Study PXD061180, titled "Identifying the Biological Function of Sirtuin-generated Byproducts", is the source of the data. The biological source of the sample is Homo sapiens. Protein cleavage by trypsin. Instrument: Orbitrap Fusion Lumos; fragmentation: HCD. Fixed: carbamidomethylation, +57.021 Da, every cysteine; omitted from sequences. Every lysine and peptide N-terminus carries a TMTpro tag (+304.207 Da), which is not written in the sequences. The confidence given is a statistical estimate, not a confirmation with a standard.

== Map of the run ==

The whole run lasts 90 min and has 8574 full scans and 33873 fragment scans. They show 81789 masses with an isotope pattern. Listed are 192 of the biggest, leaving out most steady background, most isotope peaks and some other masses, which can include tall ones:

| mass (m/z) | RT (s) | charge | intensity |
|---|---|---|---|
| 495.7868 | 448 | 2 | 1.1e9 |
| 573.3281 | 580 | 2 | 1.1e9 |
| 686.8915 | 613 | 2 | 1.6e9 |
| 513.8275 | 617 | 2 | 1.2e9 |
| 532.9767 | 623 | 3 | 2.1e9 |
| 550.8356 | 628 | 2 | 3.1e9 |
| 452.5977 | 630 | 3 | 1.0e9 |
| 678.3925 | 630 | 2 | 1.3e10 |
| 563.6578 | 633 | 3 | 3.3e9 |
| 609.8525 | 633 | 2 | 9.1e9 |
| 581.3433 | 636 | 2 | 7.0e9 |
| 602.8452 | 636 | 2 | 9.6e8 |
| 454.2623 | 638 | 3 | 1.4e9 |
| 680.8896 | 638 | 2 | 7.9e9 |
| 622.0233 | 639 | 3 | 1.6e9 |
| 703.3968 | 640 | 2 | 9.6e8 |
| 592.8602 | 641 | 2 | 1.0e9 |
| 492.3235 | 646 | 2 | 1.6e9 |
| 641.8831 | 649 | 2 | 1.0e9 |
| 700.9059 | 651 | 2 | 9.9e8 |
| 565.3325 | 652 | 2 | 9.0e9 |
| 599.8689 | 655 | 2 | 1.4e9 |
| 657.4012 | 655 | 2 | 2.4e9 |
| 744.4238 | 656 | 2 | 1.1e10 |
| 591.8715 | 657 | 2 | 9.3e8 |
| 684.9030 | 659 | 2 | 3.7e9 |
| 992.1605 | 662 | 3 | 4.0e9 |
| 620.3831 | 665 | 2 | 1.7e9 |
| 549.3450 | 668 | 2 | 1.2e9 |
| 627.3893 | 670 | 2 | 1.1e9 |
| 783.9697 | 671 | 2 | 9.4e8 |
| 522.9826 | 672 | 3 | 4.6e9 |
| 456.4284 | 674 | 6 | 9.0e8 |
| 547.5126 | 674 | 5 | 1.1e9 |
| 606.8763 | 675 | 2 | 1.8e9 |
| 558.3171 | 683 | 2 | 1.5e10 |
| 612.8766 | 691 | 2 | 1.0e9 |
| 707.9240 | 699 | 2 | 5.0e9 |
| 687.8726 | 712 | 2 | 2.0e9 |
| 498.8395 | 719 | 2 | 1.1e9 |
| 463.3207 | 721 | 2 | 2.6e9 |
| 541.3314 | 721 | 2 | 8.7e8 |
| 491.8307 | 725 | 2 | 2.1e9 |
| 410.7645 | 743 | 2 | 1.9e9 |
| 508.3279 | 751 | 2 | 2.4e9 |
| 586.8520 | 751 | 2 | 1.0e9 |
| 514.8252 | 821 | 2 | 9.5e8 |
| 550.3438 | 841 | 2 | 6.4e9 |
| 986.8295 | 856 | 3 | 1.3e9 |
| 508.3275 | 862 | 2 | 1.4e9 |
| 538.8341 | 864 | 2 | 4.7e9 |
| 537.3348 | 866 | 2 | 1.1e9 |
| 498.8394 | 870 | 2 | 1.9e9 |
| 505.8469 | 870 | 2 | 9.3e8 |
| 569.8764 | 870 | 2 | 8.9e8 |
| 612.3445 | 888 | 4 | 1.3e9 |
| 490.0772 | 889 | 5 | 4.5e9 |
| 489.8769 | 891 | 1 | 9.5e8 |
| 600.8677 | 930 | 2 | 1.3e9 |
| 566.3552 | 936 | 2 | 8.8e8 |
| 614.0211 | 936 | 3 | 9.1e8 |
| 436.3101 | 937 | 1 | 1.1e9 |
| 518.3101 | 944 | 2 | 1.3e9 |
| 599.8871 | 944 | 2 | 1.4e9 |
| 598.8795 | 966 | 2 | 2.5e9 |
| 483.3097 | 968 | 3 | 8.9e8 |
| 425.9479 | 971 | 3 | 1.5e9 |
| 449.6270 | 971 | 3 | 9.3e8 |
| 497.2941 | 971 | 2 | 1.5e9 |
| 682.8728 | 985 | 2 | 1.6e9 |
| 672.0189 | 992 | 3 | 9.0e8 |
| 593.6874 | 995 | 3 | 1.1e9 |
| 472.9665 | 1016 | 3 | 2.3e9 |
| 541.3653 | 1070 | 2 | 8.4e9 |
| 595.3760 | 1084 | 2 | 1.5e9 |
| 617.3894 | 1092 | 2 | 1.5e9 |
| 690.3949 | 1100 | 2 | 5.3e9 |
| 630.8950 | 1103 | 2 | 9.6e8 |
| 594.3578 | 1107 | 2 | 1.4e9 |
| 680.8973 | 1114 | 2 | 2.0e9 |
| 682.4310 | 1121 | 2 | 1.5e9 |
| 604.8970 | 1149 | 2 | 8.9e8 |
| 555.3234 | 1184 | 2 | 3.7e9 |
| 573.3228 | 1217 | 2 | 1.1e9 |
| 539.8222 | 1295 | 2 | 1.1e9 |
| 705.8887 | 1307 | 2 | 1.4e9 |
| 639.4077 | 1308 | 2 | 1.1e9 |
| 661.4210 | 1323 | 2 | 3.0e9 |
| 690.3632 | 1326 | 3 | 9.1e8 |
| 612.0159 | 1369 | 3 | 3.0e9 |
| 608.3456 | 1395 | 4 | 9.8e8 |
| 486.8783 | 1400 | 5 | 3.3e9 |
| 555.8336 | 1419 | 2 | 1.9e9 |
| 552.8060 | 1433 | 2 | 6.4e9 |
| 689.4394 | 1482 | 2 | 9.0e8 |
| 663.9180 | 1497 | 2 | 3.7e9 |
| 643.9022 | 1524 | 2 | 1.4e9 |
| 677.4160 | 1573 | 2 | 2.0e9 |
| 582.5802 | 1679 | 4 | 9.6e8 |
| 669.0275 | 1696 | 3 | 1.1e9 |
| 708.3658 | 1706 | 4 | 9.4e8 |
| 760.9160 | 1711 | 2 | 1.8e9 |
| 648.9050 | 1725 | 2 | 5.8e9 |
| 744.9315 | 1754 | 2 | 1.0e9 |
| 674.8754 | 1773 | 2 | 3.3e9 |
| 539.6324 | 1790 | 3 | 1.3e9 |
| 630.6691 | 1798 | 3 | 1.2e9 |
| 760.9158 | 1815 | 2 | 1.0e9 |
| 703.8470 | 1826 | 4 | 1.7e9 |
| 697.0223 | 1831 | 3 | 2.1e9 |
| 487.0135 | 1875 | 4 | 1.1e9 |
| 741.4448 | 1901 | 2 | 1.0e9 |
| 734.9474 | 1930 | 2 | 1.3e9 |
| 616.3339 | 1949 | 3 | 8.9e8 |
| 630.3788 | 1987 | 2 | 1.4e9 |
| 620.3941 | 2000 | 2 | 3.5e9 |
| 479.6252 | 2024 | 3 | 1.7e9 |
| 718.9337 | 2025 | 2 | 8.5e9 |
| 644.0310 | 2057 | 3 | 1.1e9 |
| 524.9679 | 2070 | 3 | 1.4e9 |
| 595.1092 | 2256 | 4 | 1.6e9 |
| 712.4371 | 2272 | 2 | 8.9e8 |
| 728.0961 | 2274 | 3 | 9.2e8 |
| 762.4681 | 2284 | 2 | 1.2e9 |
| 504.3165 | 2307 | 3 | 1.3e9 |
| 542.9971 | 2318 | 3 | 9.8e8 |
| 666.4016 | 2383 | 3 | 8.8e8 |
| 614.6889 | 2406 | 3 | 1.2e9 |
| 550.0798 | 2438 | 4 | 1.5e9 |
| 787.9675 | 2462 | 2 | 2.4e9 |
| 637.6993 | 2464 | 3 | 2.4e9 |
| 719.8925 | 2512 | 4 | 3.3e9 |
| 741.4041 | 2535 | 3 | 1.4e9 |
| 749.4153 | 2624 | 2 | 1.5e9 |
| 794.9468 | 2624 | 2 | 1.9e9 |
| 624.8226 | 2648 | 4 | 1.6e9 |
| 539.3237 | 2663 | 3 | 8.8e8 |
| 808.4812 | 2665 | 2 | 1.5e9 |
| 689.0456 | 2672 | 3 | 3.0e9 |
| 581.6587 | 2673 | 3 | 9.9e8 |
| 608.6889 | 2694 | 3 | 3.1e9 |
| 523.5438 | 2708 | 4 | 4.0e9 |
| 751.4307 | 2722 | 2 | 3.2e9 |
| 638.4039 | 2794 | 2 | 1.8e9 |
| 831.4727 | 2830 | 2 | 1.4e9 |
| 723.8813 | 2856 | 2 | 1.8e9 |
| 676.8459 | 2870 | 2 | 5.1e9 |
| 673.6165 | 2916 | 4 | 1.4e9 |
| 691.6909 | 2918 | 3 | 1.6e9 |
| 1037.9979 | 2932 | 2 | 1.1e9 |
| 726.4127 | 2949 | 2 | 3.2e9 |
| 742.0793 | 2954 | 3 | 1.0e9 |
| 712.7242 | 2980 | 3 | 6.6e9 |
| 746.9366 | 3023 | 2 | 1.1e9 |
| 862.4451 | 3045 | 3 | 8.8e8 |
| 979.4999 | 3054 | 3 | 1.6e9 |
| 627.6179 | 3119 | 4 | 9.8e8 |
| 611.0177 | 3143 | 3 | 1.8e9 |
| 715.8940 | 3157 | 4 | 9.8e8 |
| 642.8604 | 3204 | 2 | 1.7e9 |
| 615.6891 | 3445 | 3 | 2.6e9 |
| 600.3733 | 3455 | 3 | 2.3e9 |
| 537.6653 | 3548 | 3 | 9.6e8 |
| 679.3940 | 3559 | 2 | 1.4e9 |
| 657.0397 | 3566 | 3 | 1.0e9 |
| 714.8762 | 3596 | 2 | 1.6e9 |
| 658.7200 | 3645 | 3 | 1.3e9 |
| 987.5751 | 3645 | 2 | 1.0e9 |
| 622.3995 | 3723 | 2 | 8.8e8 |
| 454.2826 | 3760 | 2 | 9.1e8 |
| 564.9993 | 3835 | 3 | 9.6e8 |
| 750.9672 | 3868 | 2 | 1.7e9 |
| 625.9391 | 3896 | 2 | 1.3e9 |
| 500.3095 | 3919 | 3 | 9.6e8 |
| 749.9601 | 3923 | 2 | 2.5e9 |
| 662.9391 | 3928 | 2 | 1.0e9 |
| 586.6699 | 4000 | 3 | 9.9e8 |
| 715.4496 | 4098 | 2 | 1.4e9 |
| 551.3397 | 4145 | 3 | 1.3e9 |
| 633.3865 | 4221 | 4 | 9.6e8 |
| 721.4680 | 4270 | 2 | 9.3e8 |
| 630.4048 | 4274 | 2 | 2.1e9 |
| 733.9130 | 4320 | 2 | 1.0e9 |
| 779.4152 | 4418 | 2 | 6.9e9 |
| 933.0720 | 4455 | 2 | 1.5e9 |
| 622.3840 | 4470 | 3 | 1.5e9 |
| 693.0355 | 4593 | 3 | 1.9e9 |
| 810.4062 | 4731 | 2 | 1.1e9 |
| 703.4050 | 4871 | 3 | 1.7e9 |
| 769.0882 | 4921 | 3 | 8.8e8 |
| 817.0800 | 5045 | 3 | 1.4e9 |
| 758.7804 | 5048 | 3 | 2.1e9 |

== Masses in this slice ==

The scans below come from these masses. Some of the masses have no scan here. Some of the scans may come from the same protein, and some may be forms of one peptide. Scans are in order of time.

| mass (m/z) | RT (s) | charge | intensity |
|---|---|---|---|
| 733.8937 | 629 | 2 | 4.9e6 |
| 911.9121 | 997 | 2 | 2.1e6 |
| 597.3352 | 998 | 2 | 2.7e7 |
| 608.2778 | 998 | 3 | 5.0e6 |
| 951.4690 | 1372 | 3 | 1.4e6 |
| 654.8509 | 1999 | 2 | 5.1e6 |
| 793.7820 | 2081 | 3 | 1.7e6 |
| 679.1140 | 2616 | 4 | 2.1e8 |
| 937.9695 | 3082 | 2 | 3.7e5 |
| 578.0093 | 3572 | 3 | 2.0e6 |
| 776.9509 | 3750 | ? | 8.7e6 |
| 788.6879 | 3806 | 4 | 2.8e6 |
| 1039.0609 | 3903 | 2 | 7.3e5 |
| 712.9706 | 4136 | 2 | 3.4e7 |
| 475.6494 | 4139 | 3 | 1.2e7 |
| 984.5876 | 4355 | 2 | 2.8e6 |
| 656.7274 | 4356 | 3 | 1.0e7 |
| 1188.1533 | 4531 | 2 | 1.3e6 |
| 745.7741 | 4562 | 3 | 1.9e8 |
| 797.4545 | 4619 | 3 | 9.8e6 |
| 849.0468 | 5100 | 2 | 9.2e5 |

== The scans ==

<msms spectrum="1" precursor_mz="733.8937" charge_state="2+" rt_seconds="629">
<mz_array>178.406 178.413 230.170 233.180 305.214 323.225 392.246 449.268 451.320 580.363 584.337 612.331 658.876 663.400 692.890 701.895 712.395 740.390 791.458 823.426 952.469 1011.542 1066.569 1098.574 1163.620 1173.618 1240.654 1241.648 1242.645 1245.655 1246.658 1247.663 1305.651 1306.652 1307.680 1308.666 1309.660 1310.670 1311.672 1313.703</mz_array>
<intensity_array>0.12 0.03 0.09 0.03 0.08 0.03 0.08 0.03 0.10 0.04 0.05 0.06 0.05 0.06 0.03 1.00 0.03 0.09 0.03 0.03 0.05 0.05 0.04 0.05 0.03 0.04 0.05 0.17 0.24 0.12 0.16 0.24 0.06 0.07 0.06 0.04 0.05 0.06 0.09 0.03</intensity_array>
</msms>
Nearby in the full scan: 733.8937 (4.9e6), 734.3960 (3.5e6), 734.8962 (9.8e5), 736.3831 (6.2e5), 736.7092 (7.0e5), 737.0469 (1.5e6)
Potential peptides: {"SGYQM(ox)EK": 0.90}
Source protein: CCA tRNA nucleotidyltransferase 1, mitochondrial (TRNT1, Q96Q11)
Labelled peaks: {"451.320": "y1", "580.363": "y2", "392.246": "b1", "449.268": "b2", "612.331": "b3", "740.390": "b4", "663.400": "y3-CH4SO", "791.458": "y4-CH4SO", "1011.542": "y6-CH4SO", "823.426": "b5-CH4SO", "952.469": "b6-CH4SO", "584.337": "a3", "712.395": "a4", "701.895": "prec-CH4SO++", "305.214": "cleaved tag"}

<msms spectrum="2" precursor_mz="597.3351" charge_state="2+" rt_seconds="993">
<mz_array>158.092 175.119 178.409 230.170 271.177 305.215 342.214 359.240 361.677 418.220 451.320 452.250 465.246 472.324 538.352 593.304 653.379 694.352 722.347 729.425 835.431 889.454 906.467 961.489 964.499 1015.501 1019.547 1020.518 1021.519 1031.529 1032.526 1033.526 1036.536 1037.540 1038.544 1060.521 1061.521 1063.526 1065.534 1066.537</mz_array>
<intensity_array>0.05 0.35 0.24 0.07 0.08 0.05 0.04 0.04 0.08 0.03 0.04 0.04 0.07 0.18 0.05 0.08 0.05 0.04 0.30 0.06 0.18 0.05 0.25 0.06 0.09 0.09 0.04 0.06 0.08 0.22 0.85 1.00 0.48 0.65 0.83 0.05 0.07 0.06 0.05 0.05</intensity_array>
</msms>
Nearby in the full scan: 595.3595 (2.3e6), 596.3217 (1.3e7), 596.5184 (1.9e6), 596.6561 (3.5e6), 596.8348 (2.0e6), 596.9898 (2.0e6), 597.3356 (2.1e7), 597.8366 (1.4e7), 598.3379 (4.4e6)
Potential peptides: {"CQELALR": 0.99}
Source protein: Transcriptional coactivator YAP1 (YAP1, P46937)
Labelled peaks: {"175.119": "y1", "359.240": "y3", "472.324": "y4", "729.425": "y6", "465.246": "b1", "593.304": "b2", "722.347": "b3", "835.431": "b4", "906.467": "b5", "1019.547": "b6", "158.092": "y1-NH3", "271.177": "y2-NH3", "342.214": "y3-NH3", "694.352": "a3", "305.215": "cleaved tag"}

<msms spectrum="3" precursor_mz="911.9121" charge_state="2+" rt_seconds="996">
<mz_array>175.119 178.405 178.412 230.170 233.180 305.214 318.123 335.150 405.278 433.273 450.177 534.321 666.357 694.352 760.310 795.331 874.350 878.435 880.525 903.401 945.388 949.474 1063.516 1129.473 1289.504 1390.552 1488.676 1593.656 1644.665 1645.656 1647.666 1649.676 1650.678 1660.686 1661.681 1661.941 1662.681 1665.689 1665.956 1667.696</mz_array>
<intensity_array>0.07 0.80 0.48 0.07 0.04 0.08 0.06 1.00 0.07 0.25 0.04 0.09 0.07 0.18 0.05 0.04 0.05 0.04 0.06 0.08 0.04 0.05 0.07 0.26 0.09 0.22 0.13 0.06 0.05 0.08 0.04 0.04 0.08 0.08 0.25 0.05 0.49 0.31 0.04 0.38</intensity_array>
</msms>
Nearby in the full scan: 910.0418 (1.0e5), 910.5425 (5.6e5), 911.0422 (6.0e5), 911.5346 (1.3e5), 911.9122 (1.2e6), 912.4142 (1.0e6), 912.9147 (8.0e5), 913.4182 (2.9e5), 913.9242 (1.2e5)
Potential peptides: {"QTCPSANYFDCR": 0.99}
Source protein: Proteasome subunit alpha type-1 (PSMA1, P25786)
Labelled peaks: {"175.119": "y1", "335.150": "y2", "450.177": "y3", "760.310": "y5", "874.350": "y6", "945.388": "y7", "1129.473": "y9", "1289.504": "y10", "1390.552": "y11", "433.273": "b1", "534.321": "b2", "694.352": "b3", "878.435": "b5", "949.474": "b6", "1063.516": "b7", "1488.676": "b10", "318.123": "y2-NH3", "405.278": "a1", "666.357": "a3", "903.401": "prec-NH3++", "305.214": "cleaved tag"}

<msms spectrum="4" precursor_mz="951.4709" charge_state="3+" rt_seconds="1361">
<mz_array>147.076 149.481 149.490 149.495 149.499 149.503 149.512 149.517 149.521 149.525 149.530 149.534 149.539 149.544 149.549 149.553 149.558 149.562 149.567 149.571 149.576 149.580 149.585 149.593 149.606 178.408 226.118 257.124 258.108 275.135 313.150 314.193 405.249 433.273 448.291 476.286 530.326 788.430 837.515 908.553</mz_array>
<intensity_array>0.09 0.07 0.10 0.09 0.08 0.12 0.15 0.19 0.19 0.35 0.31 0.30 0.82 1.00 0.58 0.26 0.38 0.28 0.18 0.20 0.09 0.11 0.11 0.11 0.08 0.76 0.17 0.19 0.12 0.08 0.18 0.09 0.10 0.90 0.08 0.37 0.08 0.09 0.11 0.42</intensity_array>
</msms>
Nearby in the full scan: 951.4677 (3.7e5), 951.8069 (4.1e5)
Potential peptides: {"QPPPLAPQSPQGGVM(ox)GGSNSNQQQQ": 0.75, "QPPPLAPQSP(ox)QGGVMGGSNSNQQQQ": 0.05, "QPPPLAP(ox)QSPQGGVMGGSNSNQQQQ": 0.05}
The peaks do not settle the modification site.
Source protein: Transcriptional coactivator YAP1 (YAP1, P46937)
Labelled peaks for the leading candidate: {"147.076": "y1", "275.135": "y2", "433.273": "b1", "530.326": "b2", "837.515": "b5", "908.553": "b6", "257.124": "y2-H2O", "258.108": "y2-NH3"}

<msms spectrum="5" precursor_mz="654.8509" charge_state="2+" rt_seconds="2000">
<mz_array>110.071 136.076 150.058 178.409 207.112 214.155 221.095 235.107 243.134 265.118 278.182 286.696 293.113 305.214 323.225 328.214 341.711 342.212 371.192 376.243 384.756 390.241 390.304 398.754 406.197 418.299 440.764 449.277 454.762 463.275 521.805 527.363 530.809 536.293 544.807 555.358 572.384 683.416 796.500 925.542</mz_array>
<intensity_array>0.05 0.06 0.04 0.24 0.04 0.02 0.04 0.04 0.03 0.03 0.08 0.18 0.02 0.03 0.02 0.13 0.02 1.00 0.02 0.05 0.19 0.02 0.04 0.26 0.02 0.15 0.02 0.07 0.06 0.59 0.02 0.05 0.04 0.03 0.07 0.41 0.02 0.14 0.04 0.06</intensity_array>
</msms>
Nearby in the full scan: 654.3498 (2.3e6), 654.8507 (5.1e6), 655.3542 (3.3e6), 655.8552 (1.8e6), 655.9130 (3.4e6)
Potential peptides: {"IHQIEYAM": 0.99}
Source protein: Proteasome subunit alpha type-1 (PSMA1, P25786)
Labelled peaks: {"150.058": "y1", "221.095": "y2", "418.299": "b1", "555.358": "b2", "683.416": "b3", "796.500": "b4", "398.754": "b4++", "925.542": "b5", "463.275": "b5++", "544.807": "b6++", "390.241": "b4-NH3++", "454.762": "b5-NH3++", "536.293": "b6-NH3++", "390.304": "a1", "527.363": "a2", "207.112": "internal-YA-CO", "235.107": "internal-YA", "243.134": "internal-IE", "265.118": "internal-EY-CO", "293.113": "internal-EY", "371.192": "internal-QIE", "406.197": "internal-IEY", "110.071": "H immonium", "136.076": "Y immonium", "305.214": "cleaved tag"}

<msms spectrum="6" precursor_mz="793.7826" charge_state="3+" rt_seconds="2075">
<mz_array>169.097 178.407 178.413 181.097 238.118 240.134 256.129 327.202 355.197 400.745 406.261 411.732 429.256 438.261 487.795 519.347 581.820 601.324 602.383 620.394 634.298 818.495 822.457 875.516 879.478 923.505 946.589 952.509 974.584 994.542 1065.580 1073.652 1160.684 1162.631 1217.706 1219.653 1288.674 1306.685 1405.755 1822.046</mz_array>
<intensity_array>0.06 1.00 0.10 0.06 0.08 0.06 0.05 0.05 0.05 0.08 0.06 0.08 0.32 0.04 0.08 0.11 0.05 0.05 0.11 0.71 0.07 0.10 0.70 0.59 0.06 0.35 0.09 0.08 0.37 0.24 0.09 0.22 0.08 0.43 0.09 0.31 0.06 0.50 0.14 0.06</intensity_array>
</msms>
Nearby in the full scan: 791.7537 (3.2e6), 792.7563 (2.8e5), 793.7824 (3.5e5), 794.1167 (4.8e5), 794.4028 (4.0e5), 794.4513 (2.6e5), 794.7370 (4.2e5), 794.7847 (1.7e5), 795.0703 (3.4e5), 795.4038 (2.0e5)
Potential peptides: {"TLTPTGVVSGPAATPTAQHLR": 0.99}
Source protein: Transcriptional coactivator YAP1 (YAP1, P46937)
Labelled peaks: {"822.457": "y7", "411.732": "y7++", "923.505": "y8", "994.542": "y9", "1065.580": "y10", "1162.631": "y11", "581.820": "y11++", "1219.653": "y12", "1306.685": "y13", "1405.755": "y14", "406.261": "b1", "519.347": "b2", "620.394": "b3", "818.495": "b5", "875.516": "b6", "974.584": "b7", "1073.652": "b8", "1160.684": "b9", "1217.706": "b10", "601.324": "y12-H2O++", "1288.674": "y13-H2O", "602.383": "b3-H2O", "946.589": "a7", "169.097": "internal-PA", "238.118": "internal-PTG-H2O", "240.134": "internal-PAA", "256.129": "internal-PTG", "355.197": "internal-PTGV"}

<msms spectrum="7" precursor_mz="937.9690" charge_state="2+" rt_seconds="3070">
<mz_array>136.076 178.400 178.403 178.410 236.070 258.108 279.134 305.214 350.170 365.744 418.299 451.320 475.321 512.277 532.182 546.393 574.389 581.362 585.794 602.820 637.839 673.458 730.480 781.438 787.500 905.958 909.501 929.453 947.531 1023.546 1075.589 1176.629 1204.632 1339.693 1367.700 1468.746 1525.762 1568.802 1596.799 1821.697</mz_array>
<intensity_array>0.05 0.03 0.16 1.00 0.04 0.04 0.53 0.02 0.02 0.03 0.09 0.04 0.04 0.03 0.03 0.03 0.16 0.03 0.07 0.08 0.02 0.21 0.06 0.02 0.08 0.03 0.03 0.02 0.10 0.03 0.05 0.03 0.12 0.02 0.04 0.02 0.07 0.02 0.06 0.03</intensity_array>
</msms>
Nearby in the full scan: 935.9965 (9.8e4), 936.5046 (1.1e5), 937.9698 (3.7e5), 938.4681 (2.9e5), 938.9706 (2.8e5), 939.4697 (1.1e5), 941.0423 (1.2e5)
Potential peptides: {"IGVVGGCQEYTGAPY": 0.99}
Source protein: ATP-dependent (S)-NAD(P)H-hydrate dehydratase (NAXD, Q8IW45)
Labelled peaks: {"279.134": "y2", "350.170": "y3", "418.299": "b1", "475.321": "b2", "574.389": "b3", "673.458": "b4", "730.480": "b5", "787.500": "b6", "947.531": "b7", "1075.589": "b8", "1204.632": "b9", "1367.700": "b10", "1468.746": "b11", "1525.762": "b12", "1596.799": "b13", "546.393": "a3", "1176.629": "a9", "1339.693": "a10", "1568.802": "a13", "929.453": "prec-NH3++", "258.108": "internal-QE", "136.076": "Y immonium", "305.214": "cleaved tag"}

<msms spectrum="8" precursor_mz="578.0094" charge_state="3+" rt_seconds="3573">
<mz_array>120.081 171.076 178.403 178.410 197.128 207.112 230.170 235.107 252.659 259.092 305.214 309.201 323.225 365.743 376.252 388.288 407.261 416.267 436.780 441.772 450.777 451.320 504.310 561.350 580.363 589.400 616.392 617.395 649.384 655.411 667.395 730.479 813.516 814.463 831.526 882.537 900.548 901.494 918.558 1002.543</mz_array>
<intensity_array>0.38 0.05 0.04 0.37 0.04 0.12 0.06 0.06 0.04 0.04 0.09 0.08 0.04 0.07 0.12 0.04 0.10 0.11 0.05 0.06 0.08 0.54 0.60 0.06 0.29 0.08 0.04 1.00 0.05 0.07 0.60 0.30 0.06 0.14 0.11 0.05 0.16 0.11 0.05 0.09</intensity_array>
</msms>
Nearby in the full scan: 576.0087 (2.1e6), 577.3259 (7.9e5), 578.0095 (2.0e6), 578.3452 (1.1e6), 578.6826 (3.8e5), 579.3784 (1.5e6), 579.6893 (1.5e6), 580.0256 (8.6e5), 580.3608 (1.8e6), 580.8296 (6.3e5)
Potential peptides: {"AQLLTSFSEK": 0.99}
Source protein: Regulator of microtubule dynamics protein 1 (RMDN1, Q96DB5)
Labelled peaks: {"451.320": "y1", "580.363": "y2", "667.395": "y3", "814.463": "y4", "901.494": "y5", "1002.543": "y6", "376.252": "b1", "504.310": "b2", "617.395": "b3", "730.479": "b4", "831.526": "b5", "918.558": "b6", "649.384": "y3-H2O", "813.516": "b5-H2O", "900.548": "b6-H2O", "589.400": "a3", "207.112": "internal-SF-CO", "235.107": "internal-SF", "120.081": "F immonium", "305.214": "cleaved tag"}

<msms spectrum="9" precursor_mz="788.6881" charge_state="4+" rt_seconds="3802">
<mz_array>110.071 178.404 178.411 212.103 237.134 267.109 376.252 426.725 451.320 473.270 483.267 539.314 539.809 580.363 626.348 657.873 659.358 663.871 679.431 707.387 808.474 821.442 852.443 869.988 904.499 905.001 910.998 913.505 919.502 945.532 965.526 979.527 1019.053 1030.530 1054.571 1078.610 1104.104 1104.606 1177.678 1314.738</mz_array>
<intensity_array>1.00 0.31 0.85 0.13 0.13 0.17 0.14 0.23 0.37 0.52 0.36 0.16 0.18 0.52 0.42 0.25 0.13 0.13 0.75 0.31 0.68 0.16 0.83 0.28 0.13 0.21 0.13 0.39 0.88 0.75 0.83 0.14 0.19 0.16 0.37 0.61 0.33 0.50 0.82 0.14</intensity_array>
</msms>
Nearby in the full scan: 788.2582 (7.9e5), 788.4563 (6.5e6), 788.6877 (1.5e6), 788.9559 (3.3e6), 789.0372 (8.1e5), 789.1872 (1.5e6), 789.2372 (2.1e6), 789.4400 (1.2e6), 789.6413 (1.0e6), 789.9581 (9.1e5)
Potential peptides: {"AYSPELIVHPVLDSPNAVHEVEK": 0.99}
Source protein: ATP-dependent (S)-NAD(P)H-hydrate dehydratase (NAXD, Q8IW45)
Labelled peaks: {"451.320": "y1", "580.363": "y2", "679.431": "y3", "808.474": "y4", "945.532": "y5", "473.270": "y5++", "663.871": "y9++", "707.387": "y10++", "821.442": "y12++", "919.502": "y14++", "376.252": "b1", "539.314": "b2", "626.348": "b3", "852.443": "b5", "965.526": "b6", "1078.610": "b7", "1177.678": "b8", "1314.738": "b9", "657.873": "b9++", "869.988": "b13++", "913.505": "b14++", "1019.053": "b16++", "1054.571": "b17++", "1104.104": "b18++", "910.998": "y14-NH3++", "979.527": "y15-NH3++", "904.499": "b14-H2O++", "212.103": "internal-PN", "237.134": "internal-VH", "267.109": "internal-HE", "110.071": "H immonium", "905.001": "b14-H2O++ 13C", "1104.606": "b18++ 13C"}

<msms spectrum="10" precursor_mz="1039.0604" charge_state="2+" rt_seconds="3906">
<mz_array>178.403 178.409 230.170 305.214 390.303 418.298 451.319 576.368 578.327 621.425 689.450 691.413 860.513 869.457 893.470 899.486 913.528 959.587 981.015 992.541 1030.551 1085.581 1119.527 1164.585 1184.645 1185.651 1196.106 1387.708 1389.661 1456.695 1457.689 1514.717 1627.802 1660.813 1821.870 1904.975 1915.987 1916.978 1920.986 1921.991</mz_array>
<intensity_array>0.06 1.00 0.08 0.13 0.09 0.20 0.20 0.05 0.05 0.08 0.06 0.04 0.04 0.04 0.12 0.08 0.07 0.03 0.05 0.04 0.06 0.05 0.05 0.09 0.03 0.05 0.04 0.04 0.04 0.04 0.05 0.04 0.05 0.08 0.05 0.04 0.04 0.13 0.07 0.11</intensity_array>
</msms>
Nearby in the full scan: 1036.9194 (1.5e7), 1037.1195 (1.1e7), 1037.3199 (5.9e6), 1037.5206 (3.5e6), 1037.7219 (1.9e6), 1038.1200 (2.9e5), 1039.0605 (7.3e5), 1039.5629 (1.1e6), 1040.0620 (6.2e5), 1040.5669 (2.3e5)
Potential peptides: {"ICLSDVGDYEGIK": 0.99}
Source protein: Regulator of microtubule dynamics protein 1 (RMDN1, Q96DB5)
Labelled peaks: {"451.319": "y1", "621.425": "y3", "913.528": "y5", "1085.581": "y7", "1184.645": "y8", "418.298": "b1", "578.327": "b2", "691.413": "b3", "893.470": "b5", "992.541": "b6", "1164.585": "b8", "1456.695": "b10", "390.303": "a1", "1030.551": "prec-NH3++", "305.214": "cleaved tag", "1457.689": "b10 13C"}

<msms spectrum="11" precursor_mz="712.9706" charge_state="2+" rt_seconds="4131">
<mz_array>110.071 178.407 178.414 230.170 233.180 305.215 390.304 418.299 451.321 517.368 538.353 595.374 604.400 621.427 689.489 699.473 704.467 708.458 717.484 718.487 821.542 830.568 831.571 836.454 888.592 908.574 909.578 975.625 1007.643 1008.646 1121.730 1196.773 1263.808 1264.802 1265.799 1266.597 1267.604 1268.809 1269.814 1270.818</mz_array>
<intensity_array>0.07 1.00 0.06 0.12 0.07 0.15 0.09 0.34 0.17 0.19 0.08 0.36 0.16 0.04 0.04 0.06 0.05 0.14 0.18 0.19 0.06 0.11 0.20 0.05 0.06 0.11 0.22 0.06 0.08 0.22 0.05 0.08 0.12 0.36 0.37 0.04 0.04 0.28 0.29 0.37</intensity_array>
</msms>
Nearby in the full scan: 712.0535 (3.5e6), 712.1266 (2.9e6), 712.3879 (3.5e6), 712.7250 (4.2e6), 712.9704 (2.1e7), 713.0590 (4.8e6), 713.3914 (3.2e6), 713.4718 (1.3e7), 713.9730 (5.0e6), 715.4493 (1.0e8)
Potential peptides: {"LVSLIGSK": 0.99}
Source protein: Proteasome subunit alpha type-1 (PSMA1, P25786)
Labelled peaks: {"451.321": "y1", "538.353": "y2", "595.374": "y3", "708.458": "y4", "821.542": "y5", "908.574": "y6", "1007.643": "y7", "418.299": "b1", "517.368": "b2", "604.400": "b3", "717.484": "b4", "830.568": "b5", "699.473": "b4-H2O", "390.304": "a1", "689.489": "a4", "305.215": "cleaved tag"}

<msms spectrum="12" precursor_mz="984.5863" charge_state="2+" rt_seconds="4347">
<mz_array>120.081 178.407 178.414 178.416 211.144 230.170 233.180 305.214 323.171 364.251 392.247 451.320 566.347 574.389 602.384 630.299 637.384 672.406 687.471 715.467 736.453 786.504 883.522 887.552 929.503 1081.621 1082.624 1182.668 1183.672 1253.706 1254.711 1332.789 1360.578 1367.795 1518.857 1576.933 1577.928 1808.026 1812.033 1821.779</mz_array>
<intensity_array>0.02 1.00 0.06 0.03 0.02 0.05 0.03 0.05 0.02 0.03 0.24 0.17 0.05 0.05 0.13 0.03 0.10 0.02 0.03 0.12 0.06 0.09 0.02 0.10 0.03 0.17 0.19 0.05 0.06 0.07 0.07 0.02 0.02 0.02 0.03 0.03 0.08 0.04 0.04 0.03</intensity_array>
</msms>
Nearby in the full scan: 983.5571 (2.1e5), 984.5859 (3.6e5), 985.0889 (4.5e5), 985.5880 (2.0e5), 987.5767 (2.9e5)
Potential peptides: {"SPLIATPTFVADK": 0.99}
Source protein: Nuclear receptor subfamily 2 group C member 2 (NR2C2, P49116)
Labelled peaks: {"451.320": "y1", "566.347": "y2", "637.384": "y3", "736.453": "y4", "883.522": "y5", "1081.621": "y7", "1182.668": "y8", "1253.706": "y9", "1576.933": "y12", "392.247": "b1", "602.384": "b3", "715.467": "b4", "786.504": "b5", "887.552": "b6", "364.251": "a1", "574.389": "a3", "687.471": "a4", "211.144": "internal-PL", "120.081": "F immonium", "305.214": "cleaved tag", "1082.624": "y7 13C", "1183.672": "y8 13C", "1254.711": "y9 13C"}

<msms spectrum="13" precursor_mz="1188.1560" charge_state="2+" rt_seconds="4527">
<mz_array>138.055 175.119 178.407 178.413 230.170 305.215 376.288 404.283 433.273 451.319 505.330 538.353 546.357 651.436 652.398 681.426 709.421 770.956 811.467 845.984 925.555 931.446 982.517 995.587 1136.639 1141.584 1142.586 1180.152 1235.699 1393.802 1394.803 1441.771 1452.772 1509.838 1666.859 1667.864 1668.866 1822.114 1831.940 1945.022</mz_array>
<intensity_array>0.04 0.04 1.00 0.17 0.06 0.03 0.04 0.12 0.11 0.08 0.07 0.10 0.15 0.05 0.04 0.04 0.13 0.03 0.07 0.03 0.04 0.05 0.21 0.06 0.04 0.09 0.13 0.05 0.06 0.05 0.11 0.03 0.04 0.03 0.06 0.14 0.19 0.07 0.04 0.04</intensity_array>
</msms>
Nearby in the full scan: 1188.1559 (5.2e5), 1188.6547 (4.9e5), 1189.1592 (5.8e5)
Potential peptides: {"VTFSQDPTTVALCISK": 0.99}
Source protein: Nectin-2 (NECTIN2, Q92692)
Labelled peaks: {"451.319": "y1", "538.353": "y2", "651.436": "y3", "811.467": "y4", "995.587": "y6", "1393.802": "y10", "404.283": "b1", "505.330": "b2", "652.398": "b3", "982.517": "b6", "376.288": "a1", "305.215": "cleaved tag"}

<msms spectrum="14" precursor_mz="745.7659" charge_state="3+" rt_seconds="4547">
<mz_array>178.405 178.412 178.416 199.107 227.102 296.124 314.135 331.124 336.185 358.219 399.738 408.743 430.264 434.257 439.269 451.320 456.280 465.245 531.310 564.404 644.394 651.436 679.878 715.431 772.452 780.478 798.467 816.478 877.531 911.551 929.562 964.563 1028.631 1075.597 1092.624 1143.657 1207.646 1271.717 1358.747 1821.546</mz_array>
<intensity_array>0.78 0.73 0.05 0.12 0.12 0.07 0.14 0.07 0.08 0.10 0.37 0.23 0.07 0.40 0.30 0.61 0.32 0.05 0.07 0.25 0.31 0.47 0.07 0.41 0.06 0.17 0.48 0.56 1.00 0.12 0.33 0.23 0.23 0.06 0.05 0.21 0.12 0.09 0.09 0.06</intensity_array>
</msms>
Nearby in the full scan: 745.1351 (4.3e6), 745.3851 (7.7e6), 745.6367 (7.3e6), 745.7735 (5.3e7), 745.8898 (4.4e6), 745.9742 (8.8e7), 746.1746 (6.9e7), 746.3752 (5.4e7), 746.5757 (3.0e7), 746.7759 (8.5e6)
Potential peptides: {"EPLATLVDQSPESLK": 0.99}
Source protein: Putative Polycomb group protein ASXL2 (ASXL2, Q76L83)
Labelled peaks: {"451.320": "y1", "564.404": "y2", "651.436": "y3", "780.478": "y4", "877.531": "y5", "439.269": "y5++", "964.563": "y6", "1092.624": "y7", "1207.646": "y8", "434.257": "b1", "531.310": "b2", "644.394": "b3", "715.431": "b4", "816.478": "b5", "929.562": "b6", "1028.631": "b7", "1143.657": "b8", "1271.717": "b9", "1358.747": "b10", "430.264": "y5-H2O++", "1075.597": "y7-NH3", "798.467": "b5-H2O", "911.551": "b6-H2O", "199.107": "internal-PE-CO", "227.102": "internal-PE", "296.124": "internal-SPE-H2O", "314.135": "internal-SPE", "331.124": "internal-DQS"}

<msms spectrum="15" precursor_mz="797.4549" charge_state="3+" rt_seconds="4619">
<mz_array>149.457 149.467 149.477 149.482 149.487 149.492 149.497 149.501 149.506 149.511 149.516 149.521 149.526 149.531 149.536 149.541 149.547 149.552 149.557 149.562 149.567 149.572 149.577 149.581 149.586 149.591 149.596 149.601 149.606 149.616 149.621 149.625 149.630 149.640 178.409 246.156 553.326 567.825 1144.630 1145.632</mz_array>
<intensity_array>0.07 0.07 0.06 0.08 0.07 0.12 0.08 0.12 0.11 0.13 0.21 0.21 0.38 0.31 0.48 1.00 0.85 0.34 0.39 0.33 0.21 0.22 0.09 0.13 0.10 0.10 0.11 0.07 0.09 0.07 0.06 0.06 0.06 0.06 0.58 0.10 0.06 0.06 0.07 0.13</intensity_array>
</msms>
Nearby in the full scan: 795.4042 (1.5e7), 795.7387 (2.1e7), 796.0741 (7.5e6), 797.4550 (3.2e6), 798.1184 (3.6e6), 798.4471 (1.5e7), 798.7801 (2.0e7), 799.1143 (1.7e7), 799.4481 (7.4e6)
Potential peptides: {"ILHVDNHIGISIAGLTADAR": 0.60, "none of these": 0.40}
Source protein: Proteasome subunit alpha type-1 (PSMA1, P25786), if the peptide is right
Labelled peaks: {"246.156": "y2", "1144.630": "y12"}

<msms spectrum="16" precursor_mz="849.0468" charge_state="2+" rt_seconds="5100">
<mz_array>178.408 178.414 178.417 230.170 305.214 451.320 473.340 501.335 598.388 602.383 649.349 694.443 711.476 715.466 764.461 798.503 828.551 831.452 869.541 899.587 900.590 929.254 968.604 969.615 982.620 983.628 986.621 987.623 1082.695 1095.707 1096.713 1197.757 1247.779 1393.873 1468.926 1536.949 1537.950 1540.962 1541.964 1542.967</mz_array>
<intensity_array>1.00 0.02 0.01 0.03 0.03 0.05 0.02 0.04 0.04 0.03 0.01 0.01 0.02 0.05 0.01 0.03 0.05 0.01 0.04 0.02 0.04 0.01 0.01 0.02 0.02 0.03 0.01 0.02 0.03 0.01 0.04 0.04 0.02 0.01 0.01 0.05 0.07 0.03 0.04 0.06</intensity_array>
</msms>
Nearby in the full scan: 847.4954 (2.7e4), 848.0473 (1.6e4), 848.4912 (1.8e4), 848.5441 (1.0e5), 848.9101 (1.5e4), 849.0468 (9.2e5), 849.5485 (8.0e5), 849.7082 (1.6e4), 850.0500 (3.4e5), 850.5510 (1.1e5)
Potential peptides: {"PVTLLASLFK": 0.99}
Source protein: CCA tRNA nucleotidyltransferase 1, mitochondrial (TRNT1, Q96Q11)
Labelled peaks: {"451.320": "y1", "598.388": "y2", "711.476": "y3", "798.503": "y4", "869.541": "y5", "982.620": "y6", "1095.707": "y7", "501.335": "b2", "602.383": "b3", "715.466": "b4", "828.551": "b5", "899.587": "b6", "986.621": "b7", "694.443": "y3-NH3", "968.604": "b7-H2O", "473.340": "a2", "305.214": "cleaved tag", "969.615": "b7-H2O 13C", "987.623": "b7 13C"}

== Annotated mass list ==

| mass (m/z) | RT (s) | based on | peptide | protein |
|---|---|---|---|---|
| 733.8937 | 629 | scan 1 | SGYQM(ox)EK | TRNT1 |
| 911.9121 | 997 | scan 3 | QTCPSANYFDCR | PSMA1 |
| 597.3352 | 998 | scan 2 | CQELALR | YAP1 |
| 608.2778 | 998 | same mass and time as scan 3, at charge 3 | QTCPSANYFDCR | PSMA1 |
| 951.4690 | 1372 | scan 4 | QPPPLAPQSPQGGVM(ox)GGSNSNQQQQ (site uncertain) | YAP1 |
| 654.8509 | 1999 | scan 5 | IHQIEYAM | PSMA1 |
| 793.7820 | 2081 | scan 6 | TLTPTGVVSGPAATPTAQHLR | YAP1 |
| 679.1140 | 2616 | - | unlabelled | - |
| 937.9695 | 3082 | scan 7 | IGVVGGCQEYTGAPY | NAXD |
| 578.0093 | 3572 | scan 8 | AQLLTSFSEK | RMDN1 |
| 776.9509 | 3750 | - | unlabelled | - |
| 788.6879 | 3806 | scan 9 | AYSPELIVHPVLDSPNAVHEVEK | NAXD |
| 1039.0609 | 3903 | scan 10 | ICLSDVGDYEGIK | RMDN1 |
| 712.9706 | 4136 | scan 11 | LVSLIGSK | PSMA1 |
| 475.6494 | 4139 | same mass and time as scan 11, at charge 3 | LVSLIGSK | PSMA1 |
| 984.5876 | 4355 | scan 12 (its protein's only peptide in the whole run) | SPLIATPTFVADK | NR2C2 (rests on one peptide) |
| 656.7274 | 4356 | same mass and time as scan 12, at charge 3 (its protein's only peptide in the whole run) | SPLIATPTFVADK | NR2C2 (rests on one peptide) |
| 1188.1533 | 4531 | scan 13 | VTFSQDPTTVALCISK | NECTIN2 |
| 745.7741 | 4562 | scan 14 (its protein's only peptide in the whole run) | EPLATLVDQSPESLK | ASXL2 (rests on one peptide) |
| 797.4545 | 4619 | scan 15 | ILHVDNHIGISIAGLTADAR (uncertain) | PSMA1, if the peptide is right |
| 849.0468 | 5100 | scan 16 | PVTLLASLFK | TRNT1 |

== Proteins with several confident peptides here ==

- Scans 1 and 16: 2 peptides of CCA tRNA nucleotidyltransferase 1, mitochondrial (TRNT1, Q96Q11). These scans cover residues 292-301 and 418-424 of its 434 residues.
- Scans 2, 4 and 6: 3 peptides of Transcriptional coactivator YAP1 (YAP1, P46937). These scans cover residues 141-161, 281-305 and 343-349 of its 504 residues.
- Scans 3, 5 and 11: 3 peptides of Proteasome subunit alpha type-1 (PSMA1, P25786). These scans cover residues 19-26, 108-115 and 146-157 of its 263 residues. Scan 15 may belong here too.
- Scans 7 and 9: 2 peptides of ATP-dependent (S)-NAD(P)H-hydrate dehydratase (NAXD, Q8IW45). These scans cover residues 76-90 and 118-140 of its 347 residues.
- Scans 8 and 10: 2 peptides of Regulator of microtubule dynamics protein 1 (RMDN1, Q96DB5). These scans cover residues 169-181 and 304-313 of its 314 residues.